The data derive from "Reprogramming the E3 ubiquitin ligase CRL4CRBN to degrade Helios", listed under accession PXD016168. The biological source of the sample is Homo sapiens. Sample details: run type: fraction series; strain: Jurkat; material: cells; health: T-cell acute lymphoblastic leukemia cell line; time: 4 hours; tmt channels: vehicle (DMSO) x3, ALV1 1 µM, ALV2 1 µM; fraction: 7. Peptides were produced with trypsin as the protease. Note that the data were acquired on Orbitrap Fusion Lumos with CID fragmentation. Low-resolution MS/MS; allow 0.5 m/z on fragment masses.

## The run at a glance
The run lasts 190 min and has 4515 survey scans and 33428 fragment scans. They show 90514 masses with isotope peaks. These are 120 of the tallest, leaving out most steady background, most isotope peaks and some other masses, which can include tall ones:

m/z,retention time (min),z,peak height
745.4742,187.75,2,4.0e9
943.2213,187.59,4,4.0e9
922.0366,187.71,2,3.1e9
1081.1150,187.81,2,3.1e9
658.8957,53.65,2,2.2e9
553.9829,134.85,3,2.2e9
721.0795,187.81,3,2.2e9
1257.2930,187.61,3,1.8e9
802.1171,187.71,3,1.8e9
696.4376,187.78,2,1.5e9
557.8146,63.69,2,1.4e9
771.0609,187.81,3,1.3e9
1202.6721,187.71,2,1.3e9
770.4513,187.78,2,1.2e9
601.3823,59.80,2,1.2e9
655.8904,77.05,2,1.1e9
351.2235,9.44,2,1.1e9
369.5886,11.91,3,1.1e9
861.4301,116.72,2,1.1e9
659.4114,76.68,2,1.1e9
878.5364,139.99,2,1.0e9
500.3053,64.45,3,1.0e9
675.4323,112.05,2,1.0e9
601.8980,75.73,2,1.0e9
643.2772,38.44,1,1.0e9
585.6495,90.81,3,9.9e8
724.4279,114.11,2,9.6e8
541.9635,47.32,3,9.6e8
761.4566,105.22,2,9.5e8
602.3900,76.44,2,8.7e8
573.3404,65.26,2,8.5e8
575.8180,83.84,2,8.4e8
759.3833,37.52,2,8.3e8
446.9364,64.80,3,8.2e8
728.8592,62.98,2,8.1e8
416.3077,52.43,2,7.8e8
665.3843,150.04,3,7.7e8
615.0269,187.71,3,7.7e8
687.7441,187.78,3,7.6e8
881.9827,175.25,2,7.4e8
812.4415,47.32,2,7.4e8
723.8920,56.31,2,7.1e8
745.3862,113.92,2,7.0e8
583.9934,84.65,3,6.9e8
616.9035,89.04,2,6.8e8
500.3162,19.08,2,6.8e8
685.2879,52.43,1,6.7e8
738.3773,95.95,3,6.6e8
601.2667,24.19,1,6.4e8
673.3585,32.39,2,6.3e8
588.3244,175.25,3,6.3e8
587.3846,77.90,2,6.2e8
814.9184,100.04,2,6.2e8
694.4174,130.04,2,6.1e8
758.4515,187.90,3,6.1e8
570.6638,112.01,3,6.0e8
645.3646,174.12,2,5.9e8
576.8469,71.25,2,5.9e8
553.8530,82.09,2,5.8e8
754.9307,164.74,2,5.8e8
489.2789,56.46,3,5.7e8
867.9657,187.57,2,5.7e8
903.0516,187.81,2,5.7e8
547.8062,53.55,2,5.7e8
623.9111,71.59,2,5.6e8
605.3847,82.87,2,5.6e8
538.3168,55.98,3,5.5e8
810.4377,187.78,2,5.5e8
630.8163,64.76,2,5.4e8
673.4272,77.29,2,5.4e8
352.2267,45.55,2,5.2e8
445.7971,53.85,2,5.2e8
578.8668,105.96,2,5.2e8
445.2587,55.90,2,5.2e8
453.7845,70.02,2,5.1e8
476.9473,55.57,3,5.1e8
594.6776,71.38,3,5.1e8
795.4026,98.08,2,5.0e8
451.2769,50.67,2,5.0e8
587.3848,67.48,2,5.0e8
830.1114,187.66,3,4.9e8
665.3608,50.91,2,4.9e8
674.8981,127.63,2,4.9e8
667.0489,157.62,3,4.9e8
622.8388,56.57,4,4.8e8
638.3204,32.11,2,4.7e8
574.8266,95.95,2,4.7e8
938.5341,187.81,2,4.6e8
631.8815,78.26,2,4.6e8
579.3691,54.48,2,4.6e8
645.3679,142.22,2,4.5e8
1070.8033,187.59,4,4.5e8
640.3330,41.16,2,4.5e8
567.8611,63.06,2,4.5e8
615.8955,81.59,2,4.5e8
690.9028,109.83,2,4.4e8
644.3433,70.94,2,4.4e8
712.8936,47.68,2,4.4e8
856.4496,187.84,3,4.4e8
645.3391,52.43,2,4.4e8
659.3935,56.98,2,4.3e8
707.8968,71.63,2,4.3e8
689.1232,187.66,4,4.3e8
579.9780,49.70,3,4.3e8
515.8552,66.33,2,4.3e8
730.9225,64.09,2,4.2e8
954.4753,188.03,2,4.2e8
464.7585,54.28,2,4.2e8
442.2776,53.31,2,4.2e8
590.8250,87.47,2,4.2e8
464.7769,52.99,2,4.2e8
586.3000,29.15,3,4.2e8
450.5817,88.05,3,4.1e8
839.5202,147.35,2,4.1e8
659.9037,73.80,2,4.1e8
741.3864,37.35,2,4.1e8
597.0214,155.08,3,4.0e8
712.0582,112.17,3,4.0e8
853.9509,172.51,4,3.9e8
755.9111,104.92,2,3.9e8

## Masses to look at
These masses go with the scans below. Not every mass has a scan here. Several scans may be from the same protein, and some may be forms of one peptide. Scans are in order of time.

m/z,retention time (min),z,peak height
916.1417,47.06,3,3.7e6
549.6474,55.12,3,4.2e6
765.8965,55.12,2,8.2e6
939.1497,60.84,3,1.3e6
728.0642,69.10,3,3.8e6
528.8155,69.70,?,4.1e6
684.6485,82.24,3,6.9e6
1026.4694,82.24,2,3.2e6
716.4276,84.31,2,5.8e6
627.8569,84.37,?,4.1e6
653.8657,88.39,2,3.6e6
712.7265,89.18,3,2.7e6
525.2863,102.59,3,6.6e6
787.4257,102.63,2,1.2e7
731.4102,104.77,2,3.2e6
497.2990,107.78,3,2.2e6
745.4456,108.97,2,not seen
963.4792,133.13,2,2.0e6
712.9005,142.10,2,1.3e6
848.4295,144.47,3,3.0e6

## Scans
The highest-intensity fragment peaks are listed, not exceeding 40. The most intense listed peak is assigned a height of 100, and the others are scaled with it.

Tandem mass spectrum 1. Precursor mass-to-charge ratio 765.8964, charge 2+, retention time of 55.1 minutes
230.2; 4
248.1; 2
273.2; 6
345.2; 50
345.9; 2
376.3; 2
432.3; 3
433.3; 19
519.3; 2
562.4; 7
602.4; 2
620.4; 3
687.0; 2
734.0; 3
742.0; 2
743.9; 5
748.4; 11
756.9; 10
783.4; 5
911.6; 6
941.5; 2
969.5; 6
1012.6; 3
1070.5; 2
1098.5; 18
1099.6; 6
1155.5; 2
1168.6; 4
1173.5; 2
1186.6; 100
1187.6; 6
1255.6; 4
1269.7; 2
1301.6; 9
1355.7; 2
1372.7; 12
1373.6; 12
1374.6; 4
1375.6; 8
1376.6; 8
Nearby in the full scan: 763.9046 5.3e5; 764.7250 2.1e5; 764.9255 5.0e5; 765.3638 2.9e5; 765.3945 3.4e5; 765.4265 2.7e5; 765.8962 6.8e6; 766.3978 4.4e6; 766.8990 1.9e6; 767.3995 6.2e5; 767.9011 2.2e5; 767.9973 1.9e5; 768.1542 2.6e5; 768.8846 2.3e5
Ion assignments:
- 345.2: b1
- 376.3: y1
- 432.3: b2
- 433.3: y2
- 519.3: b3
- 562.4: y3
- 602.4: b4-H2O
- 620.4: b4
- 748.4: y4
- 756.9: parent-H2O^2
- 783.4: b5
- 911.6: y5
- 941.5: a6
- 969.5: b6
- 1012.6: y6
- 1070.5: a7
- 1098.5: b7
- 1155.5: b8
- 1168.6: y8-H2O
- 1186.6: y8
- 1187.6: y8 isotope
Plausible peptides:
1. (tmt)-N(deam)SSTYWEGK(tmt) (prob. 99%)
From: Threonine--tRNA ligase 1, cytoplasmic (TARS1, P26639)

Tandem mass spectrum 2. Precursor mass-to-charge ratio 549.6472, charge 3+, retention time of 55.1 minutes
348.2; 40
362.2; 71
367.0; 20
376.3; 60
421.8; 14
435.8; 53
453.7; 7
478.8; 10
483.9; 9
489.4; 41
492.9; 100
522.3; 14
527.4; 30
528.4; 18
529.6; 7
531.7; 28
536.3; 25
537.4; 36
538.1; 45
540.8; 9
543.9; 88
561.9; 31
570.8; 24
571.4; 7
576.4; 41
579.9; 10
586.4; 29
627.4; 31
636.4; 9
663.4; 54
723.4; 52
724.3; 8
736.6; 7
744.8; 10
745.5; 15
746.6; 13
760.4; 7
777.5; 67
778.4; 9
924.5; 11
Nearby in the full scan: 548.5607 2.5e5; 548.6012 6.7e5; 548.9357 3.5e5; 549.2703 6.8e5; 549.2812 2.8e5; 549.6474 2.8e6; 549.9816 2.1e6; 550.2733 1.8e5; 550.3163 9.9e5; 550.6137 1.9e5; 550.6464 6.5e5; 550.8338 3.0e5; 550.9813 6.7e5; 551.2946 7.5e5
Ion assignments:
- 362.2: b4^2
- 376.3: y1
- 435.8: b5^2
- 453.7: y6-H2O^2
- 483.9: b6-H2O^2
- 489.4: y2
- 492.9: b6^2
- 522.3: y7-H2O^2
- 527.4: b7-H2O^2
- 531.7: y7^2
- 536.3: b7^2
- 543.9: parent-H2O^3
- 570.8: b8-H2O^2
- 576.4: y3
- 579.9: b8^2 or y8-H2O^2
- 586.4: b3
- 627.4: b9-H2O^2
- 636.4: b9^2
- 663.4: y4
- 723.4: b4
- 724.3: b4 isotope
- 760.4: y5-NH3
- 777.5: y5
- 778.4: y5 isotope
- 924.5: y6
Plausible peptides:
1. (tmt)-IQDHFNSSIK(tmt) (prob. 99%)
From: ATP-dependent RNA helicase DDX25 (DDX25, Q9UHL0)

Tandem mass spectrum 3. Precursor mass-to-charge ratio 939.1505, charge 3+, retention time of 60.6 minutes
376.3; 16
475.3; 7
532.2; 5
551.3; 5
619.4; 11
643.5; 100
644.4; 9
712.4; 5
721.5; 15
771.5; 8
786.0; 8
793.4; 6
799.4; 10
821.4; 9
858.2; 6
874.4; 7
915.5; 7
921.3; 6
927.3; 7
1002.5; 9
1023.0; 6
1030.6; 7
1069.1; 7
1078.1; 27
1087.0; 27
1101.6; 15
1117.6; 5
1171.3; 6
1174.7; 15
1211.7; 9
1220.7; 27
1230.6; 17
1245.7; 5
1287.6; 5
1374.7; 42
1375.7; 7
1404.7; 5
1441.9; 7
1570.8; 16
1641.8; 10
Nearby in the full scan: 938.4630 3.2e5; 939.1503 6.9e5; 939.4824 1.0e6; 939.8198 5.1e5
Ion assignments:
- 376.3: y1
- 475.3: y2
- 532.2: b3
- 551.3: b9^2
- 619.4: b4
- 643.5: y4
- 644.4: y4 isotope
- 712.4: y13-H2O^2
- 721.5: y13^2
- 771.5: y5
- 786.0: b14^2
- 793.4: y15^2
- 821.4: b15^2
- 858.2: y16^2
- 874.4: b7
- 915.5: y7
- 1002.5: b8
- 1023.0: b20^2
- 1030.6: y8
- 1078.1: b21-H2O^2
- 1087.0: b21^2
- 1101.6: b9
- 1117.6: y9
- 1171.3: b23^2
- 1174.7: y10
- 1211.7: b24-H2O^2
- 1220.7: b24^2
- 1230.6: b10
- 1245.7: y11
- 1287.6: b11
- 1374.7: b12
- 1375.7: b12 isotope
- 1441.9: y13
- 1570.8: b14
- 1641.8: b15
Plausible peptides:
1. (tmt)-AC(cam)ASPSAQVEGSPVAGSDGSQPAVK(tmt) (prob. 99%)
From: Leucine-rich repeat and WD repeat-containing protein 1 (LRWD1, Q9UFC0)

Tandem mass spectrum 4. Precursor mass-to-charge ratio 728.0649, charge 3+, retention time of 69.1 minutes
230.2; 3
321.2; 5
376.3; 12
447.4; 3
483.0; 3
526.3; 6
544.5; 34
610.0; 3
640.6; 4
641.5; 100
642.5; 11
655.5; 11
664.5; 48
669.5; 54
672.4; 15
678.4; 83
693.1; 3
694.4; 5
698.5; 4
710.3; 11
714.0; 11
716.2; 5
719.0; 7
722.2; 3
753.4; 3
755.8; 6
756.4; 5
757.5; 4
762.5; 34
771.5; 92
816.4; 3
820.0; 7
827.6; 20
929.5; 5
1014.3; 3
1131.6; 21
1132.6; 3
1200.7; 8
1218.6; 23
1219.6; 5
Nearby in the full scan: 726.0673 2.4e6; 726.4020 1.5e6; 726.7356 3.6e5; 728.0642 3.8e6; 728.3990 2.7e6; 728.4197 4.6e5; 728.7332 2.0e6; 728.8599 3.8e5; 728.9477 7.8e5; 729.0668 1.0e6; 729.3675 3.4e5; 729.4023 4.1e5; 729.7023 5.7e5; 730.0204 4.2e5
Ion assignments:
- 321.2: y4^2
- 376.3: y1
- 447.4: y2
- 483.0: y7^2
- 544.5: y3
- 610.0: b10^2
- 641.5: y4
- 642.5: y4 isotope
- 669.5: b11-H2O^2
- 672.4: b4
- 678.4: b11^2
- 710.3: y5-H2O
- 722.2: parent-H2O^3
- 762.5: b13-H2O^2
- 771.5: b13^2
- 816.4: b6
- 820.0: b14^2
- 827.6: y6
- 929.5: b7
- 1131.6: b9
- 1132.6: b9 isotope
- 1200.7: b10-H2O
- 1218.6: b10
- 1219.6: b10 isotope
Plausible peptides:
1. (tmt)-VEVDGSLSDSHVSPPAK(tmt) (prob. 99%)
From: ATPase family AAA domain-containing protein 2B (ATAD2B, Q9ULI0)

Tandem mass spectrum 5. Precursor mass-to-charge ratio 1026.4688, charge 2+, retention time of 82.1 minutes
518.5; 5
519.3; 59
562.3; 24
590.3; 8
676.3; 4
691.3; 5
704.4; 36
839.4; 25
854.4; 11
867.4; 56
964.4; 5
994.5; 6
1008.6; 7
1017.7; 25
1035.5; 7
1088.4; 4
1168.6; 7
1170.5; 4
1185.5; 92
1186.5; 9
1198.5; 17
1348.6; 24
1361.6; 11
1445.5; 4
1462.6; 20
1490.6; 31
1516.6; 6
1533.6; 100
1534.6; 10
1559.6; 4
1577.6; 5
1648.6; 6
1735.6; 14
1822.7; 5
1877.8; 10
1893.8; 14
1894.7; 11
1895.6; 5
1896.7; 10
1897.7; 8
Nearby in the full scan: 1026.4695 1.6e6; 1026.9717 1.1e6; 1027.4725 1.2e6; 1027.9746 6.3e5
Ion assignments:
- 519.3: b3
- 562.3: y4
- 590.3: b4
- 676.3: a5
- 691.3: y5
- 704.4: b5
- 839.4: a6
- 854.4: y6
- 867.4: b6
- 964.4: b7
- 1017.7: parent-H2O^2
- 1035.5: b8
- 1088.4: y8
- 1168.6: y9-NH3
- 1170.5: a9
- 1185.5: y9
- 1186.5: y9 isotope
- 1198.5: b9
- 1348.6: y10
- 1361.6: b10
- 1445.5: y11-NH3
- 1462.6: y11
- 1490.6: b11
- 1516.6: y12-NH3
- 1533.6: y12
- 1534.6: y12 isotope
- 1559.6: b12-H2O
- 1577.6: b12
- 1648.6: y13
- 1735.6: y14
- 1877.8: b14
Plausible peptides:
1. (tmt)-SSDANYPAYYESWNR (prob. 99%)
From: Histone-lysine N-methyltransferase SETD1A (SETD1A, O15047)

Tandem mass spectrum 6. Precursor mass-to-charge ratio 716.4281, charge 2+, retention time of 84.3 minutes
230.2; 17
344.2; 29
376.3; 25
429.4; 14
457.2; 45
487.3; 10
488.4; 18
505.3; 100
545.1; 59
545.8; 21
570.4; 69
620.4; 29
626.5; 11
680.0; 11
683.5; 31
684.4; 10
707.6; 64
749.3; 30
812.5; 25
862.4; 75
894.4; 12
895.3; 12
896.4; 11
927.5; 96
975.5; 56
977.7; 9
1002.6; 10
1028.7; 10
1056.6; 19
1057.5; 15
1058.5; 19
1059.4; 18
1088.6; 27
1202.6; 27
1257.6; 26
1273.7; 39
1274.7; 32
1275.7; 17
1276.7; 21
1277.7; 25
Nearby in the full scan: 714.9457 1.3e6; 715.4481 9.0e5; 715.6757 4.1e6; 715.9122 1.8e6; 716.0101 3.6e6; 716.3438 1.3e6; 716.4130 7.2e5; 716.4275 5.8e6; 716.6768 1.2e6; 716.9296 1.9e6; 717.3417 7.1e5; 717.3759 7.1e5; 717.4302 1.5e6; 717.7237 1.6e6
Ion assignments:
- 344.2: b1
- 376.3: y1
- 429.4: a2
- 457.2: b2
- 487.3: y2-H2O
- 488.4: y6^2
- 505.3: y2
- 545.1: y7^2
- 570.4: b3
- 620.4: y3
- 683.5: b4
- 684.4: b4 isotope
- 707.6: parent-H2O^2
- 749.3: y4
- 812.5: b5
- 862.4: y5
- 927.5: b6
- 975.5: y6
- 1056.6: b7
- 1057.5: b7 isotope
- 1088.6: y7
Plausible peptides:
1. (tmt)-NLIIEDEK(tmt) (prob. 99%)
From: Zinc finger and BTB domain-containing protein 48 (ZBTB48, P10074)

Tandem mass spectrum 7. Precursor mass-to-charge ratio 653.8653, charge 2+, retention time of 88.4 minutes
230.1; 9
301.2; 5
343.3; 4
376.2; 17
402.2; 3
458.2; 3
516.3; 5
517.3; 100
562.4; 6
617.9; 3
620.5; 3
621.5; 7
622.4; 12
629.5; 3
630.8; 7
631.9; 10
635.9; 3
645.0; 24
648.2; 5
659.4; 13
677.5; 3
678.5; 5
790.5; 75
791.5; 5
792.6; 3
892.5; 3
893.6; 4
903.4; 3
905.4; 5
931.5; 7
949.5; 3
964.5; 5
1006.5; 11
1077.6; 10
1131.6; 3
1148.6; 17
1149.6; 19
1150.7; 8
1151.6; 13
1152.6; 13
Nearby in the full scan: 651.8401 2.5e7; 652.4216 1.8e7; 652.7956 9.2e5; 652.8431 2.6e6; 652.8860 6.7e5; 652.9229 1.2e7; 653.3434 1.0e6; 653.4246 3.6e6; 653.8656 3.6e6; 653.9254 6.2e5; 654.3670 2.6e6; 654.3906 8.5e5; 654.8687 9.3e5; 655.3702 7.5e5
Ion assignments:
- 301.2: b1
- 376.2: y1
- 402.2: b2
- 517.3: b3
- 562.4: y2
- 645.0: parent-H2O^2
- 648.2: b4
- 659.4: y3
- 790.5: y4
- 791.5: y4 isotope
- 903.4: a6
- 905.4: y5
- 931.5: b6
- 1006.5: y6
Plausible peptides:
1. (tmt)-ATDMPWK(tmt) (prob. 99%)
From: Serine/threonine-protein kinase MRCK alpha (CDC42BPA, Q5VT25)

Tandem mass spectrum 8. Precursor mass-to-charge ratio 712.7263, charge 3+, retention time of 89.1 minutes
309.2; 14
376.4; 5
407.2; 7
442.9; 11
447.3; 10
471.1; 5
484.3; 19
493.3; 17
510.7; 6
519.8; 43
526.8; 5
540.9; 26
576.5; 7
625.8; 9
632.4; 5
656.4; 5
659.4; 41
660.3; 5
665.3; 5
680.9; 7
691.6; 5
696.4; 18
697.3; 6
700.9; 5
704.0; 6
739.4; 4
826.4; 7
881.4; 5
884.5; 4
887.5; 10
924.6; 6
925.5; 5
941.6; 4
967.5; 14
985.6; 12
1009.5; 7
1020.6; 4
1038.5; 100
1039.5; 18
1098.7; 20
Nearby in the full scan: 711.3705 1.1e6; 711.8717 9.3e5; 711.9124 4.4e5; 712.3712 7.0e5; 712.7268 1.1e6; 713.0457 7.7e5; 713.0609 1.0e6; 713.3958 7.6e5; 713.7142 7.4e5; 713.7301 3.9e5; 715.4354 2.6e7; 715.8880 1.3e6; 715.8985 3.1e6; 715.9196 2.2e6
Ion assignments:
- 442.9: b7^2
- 493.3: y15^3 or b8^2
- 510.7: y10-H2O^2
- 519.8: y10^2
- 540.9: b9-H2O^2
- 576.5: y11^2
- 632.4: y6
- 659.4: b4
- 660.3: b4 isotope
- 826.4: y8
- 881.4: b16^2
- 884.5: b7
- 941.6: y9
- 967.5: b8-H2O
- 985.6: b8
- 1020.6: y10-H2O
- 1038.5: y10
- 1039.5: y10 isotope
- 1098.7: b9
Plausible peptides:
1. (tmt)-LTSQPGATLPN(deam)GHSGLSLR (prob. 95%)
From: ATPase family AAA domain-containing protein 2B (ATAD2B, Q9ULI0)

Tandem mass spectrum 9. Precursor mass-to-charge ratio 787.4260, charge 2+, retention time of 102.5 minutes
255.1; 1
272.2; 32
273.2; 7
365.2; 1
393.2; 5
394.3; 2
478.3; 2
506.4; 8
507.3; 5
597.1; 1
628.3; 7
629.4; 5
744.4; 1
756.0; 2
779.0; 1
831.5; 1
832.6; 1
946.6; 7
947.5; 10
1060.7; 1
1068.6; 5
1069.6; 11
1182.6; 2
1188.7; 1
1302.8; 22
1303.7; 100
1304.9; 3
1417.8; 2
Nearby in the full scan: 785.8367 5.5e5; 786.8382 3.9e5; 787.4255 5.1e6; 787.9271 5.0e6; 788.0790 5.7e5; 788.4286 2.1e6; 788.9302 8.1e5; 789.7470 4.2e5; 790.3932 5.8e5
Ion assignments:
- 272.2: y2
- 365.2: a1
- 393.2: b1
- 394.3: b1 isotope
- 478.3: a2
- 506.4: b2
- 628.3: y5
- 831.5: b5
- 946.6: b6
- 1068.6: y9
- 1302.8: b9
Plausible peptides:
1. (tmt)-YIPVEDLQDPR (prob. 99%)
From: Histone-lysine N-methyltransferase SETD1A (SETD1A, O15047)

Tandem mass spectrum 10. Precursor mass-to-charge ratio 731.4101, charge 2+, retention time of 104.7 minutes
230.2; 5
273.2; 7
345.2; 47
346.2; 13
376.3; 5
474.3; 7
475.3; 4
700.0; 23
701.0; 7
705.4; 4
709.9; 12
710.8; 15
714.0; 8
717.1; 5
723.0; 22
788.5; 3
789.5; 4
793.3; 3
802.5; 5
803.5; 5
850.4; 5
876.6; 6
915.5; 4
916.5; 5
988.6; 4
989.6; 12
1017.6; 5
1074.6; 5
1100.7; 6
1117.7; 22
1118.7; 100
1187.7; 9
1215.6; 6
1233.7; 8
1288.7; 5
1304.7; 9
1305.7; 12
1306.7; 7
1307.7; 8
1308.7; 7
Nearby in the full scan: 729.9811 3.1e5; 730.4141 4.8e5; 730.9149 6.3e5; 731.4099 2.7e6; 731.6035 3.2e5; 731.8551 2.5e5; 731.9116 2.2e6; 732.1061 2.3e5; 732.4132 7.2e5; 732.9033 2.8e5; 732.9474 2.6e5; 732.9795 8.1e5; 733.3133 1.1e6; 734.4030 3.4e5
Ion assignments:
- 345.2: b1
- 474.3: b2
- 788.5: y8
- 802.5: b6
- 915.5: b7
- 1100.7: y11-NH3
- 1117.7: y11
Plausible peptides:
1. (tmt)-N(deam)ELSGALTGLTR (prob. 60%)
2. other (prob. 40%)
From: Threonine--tRNA ligase 1, cytoplasmic (TARS1, P26639), if the peptide is right

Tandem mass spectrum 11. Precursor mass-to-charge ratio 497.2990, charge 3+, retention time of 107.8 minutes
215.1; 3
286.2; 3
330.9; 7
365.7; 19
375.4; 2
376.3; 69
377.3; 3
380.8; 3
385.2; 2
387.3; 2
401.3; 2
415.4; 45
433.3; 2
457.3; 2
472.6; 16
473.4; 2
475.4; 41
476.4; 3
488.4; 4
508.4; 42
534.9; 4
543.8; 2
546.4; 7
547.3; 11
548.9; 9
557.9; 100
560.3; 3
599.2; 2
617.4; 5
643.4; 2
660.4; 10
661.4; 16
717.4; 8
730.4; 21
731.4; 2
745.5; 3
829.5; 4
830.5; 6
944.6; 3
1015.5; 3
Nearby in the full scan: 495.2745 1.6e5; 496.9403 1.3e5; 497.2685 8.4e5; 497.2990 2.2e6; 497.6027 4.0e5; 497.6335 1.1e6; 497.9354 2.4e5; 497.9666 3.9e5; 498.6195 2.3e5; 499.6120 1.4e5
Ion assignments:
- 365.7: b5^2
- 376.3: y1
- 377.3: y1 isotope
- 380.8: y5^2
- 415.4: b6^2
- 433.3: a2
- 472.6: b7^2
- 475.4: y2
- 476.4: y2 isotope
- 508.4: b8^2
- 546.4: y3
- 548.9: b9-H2O^2
- 557.9: b9^2
- 560.3: b3
- 617.4: b4
- 643.4: y4-H2O
- 661.4: y4
- 730.4: b5
- 731.4: b5 isotope
- 829.5: b6
- 944.6: b7
- 1015.5: b8
Plausible peptides:
1. (tmt)-C(cam)AVGLVDAVK(tmt) (prob. 99%)
From: Conserved oligomeric Golgi complex subunit 1 (COG1, Q8WTW3)

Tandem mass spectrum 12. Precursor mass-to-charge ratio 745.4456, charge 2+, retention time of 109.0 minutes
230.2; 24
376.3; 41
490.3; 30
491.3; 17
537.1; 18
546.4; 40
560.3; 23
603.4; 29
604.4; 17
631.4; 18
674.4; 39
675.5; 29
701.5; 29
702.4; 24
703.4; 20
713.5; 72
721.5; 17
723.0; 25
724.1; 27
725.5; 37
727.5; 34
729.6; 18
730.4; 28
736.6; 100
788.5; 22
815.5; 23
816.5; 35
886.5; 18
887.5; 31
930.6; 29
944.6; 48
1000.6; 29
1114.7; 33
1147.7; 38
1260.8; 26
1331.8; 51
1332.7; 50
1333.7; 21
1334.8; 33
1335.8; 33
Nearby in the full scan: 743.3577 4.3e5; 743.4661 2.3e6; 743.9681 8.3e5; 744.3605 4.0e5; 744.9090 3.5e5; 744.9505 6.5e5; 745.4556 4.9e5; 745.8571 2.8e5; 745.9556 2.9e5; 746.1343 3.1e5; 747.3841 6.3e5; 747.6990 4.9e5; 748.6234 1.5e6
The same neutral mass as scan 11, in a different charge state. Recurring here: that scan's b3, b5, b7, y1 and y3.
Ion assignments:
- 376.3: y1
- 546.4: y3
- 560.3: b3
- 730.4: b5
- 736.6: parent-H2O^2
- 930.6: y7
- 944.6: b7
- 1114.7: b9
Plausible peptides:
1. (tmt)-C(cam)AVGLVDAVK(tmt) (prob. 90%)
From: Conserved oligomeric Golgi complex subunit 1 (COG1, Q8WTW3)

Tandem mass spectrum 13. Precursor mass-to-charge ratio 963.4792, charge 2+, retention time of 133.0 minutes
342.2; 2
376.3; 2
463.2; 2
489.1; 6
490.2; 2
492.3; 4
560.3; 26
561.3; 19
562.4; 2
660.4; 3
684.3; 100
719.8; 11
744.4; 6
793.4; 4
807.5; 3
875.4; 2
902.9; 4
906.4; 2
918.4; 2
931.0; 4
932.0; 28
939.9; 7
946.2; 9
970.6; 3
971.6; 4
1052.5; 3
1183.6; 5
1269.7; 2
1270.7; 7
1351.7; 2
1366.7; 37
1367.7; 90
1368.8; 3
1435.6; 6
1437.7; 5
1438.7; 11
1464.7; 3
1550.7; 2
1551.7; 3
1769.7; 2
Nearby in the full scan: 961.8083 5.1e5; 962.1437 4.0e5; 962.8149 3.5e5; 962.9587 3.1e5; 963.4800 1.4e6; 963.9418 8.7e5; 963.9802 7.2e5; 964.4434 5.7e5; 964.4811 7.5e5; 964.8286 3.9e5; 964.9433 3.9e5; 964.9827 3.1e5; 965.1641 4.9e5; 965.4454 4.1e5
Ion assignments:
- 342.2: b3
- 376.3: y1
- 489.1: b4
- 490.2: b4 isotope
- 560.3: b5
- 561.3: y3
- 562.4: y3 isotope
- 660.4: y4
- 684.3: y10^2
- 719.8: y11^2
- 807.5: y5
- 906.4: y14^2
- 970.6: y6
- 1269.7: y9
- 1366.7: y10
- 1437.7: y11
- 1550.7: b14
- 1551.7: b14 isotope
Plausible peptides:
1. DPEFAPPSDYFVGQK(tmt) (prob. 99%)
From: Coiled-coil domain-containing protein 174 (CCDC174, Q6PII3)

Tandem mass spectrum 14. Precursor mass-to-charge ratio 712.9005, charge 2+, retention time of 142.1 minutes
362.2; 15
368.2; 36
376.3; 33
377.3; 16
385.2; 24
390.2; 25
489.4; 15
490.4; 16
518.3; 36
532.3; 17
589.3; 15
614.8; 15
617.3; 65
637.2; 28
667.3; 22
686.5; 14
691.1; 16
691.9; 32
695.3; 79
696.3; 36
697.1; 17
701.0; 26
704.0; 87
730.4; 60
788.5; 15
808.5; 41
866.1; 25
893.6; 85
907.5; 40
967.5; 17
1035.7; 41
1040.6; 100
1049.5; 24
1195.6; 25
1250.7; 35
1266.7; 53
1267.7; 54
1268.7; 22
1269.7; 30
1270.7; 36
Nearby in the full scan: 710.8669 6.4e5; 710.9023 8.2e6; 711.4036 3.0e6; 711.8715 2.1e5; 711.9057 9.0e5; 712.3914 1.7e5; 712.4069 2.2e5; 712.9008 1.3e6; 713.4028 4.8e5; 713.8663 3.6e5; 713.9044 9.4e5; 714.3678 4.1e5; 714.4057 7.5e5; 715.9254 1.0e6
Ion assignments:
- 362.2: a1
- 368.2: y3-NH3
- 385.2: y3
- 390.2: b1
- 490.4: a2
- 518.3: b2
- 532.3: y4
- 589.3: a3
- 617.3: b3
- 695.3: y5
- 696.3: y5 isotope
- 704.0: parent-H2O^2
- 730.4: b4
- 808.5: y6
- 893.6: b5
- 907.5: y7
- 1035.7: y8
- 1040.6: b6
- 1250.7: b8
Plausible peptides:
1. (tmt)-C(cam)QVIYFPIR (prob. 99%)
From: tRNA-queuosine alpha-mannosyltransferase (GTDC1, Q4AE62)

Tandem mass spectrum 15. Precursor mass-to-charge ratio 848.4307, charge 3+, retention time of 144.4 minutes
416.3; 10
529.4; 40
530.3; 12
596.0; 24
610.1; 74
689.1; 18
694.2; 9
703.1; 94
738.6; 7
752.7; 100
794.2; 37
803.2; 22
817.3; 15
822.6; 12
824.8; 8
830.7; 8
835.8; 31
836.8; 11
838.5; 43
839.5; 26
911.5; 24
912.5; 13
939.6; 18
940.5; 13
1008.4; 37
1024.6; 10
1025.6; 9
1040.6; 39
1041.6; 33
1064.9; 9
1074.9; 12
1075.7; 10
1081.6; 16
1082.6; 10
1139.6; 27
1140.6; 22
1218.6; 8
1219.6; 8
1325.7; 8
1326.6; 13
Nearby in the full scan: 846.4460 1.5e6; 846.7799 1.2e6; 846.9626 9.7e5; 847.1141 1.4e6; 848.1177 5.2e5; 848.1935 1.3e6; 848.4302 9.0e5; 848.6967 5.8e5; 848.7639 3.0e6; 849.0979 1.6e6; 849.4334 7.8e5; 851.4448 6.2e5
Ion assignments:
- 416.3: y4
- 529.4: y5
- 530.3: y5 isotope
- 610.1: b10^2
- 694.2: y20^3 or b11-H2O^2
- 703.1: b11^2
- 752.7: b12^2
- 803.2: b13^2
- 817.3: y15^2
- 838.5: y8
- 839.5: y8 isotope
- 911.5: b7
- 912.5: b7 isotope
- 939.6: y9
- 940.5: y9 isotope
- 1008.4: b17^2
- 1024.6: b8
- 1040.6: y10
- 1064.9: b18^2
- 1081.6: b9
- 1082.6: b9 isotope
- 1139.6: y11
- 1140.6: y11 isotope
- 1218.6: b10
- 1219.6: b10 isotope
- 1325.7: y12
Plausible peptides:
1. (tmt)-SFSTGSDLGHWVTTPPDIPGSR (prob. 90%)
From: Mitochondrial outer membrane protein SLC25A46 (SLC25A46, Q96AG3)

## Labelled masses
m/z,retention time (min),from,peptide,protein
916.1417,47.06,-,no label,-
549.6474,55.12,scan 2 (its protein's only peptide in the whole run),(tmt)-IQDHFNSSIK(tmt),DDX25 (rests on one peptide)
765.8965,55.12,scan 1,(tmt)-N(deam)SSTYWEGK(tmt),TARS1
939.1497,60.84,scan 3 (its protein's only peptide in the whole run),(tmt)-AC(cam)ASPSAQVEGSPVAGSDGSQPAVK(tmt),LRWD1 (rests on one peptide)
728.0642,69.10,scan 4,(tmt)-VEVDGSLSDSHVSPPAK(tmt),ATAD2B
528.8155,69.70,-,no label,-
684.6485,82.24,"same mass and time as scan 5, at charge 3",(tmt)-SSDANYPAYYESWNR,SETD1A
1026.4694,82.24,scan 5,(tmt)-SSDANYPAYYESWNR,SETD1A
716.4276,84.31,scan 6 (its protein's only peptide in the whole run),(tmt)-NLIIEDEK(tmt),ZBTB48 (rests on one peptide)
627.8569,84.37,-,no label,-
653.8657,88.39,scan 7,(tmt)-ATDMPWK(tmt),CDC42BPA
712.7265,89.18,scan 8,(tmt)-LTSQPGATLPN(deam)GHSGLSLR,ATAD2B
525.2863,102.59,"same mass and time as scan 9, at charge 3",(tmt)-YIPVEDLQDPR,SETD1A
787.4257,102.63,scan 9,(tmt)-YIPVEDLQDPR,SETD1A
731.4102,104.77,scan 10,(tmt)-N(deam)ELSGALTGLTR (uncertain),"TARS1, if the peptide is right"
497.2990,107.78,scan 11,(tmt)-C(cam)AVGLVDAVK(tmt),COG1
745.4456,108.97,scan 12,(tmt)-C(cam)AVGLVDAVK(tmt),COG1
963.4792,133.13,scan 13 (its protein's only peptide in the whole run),DPEFAPPSDYFVGQK(tmt),CCDC174 (rests on one peptide)
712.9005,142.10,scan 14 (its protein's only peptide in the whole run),(tmt)-C(cam)QVIYFPIR,GTDC1 (rests on one peptide)
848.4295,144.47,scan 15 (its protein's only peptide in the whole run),(tmt)-SFSTGSDLGHWVTTPPDIPGSR,SLC25A46 (rests on one peptide)

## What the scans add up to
- Scans 4 and 8: 2 peptides of ATPase family AAA domain-containing protein 2B (ATAD2B, Q9ULI0). These scans cover residues 74-90 and 124-142 of its 1458 residues.
- Scans 5 and 9: 2 peptides of Histone-lysine N-methyltransferase SETD1A (SETD1A, O15047). These scans cover residues 54-64 and 361-375 of its 1707 residues.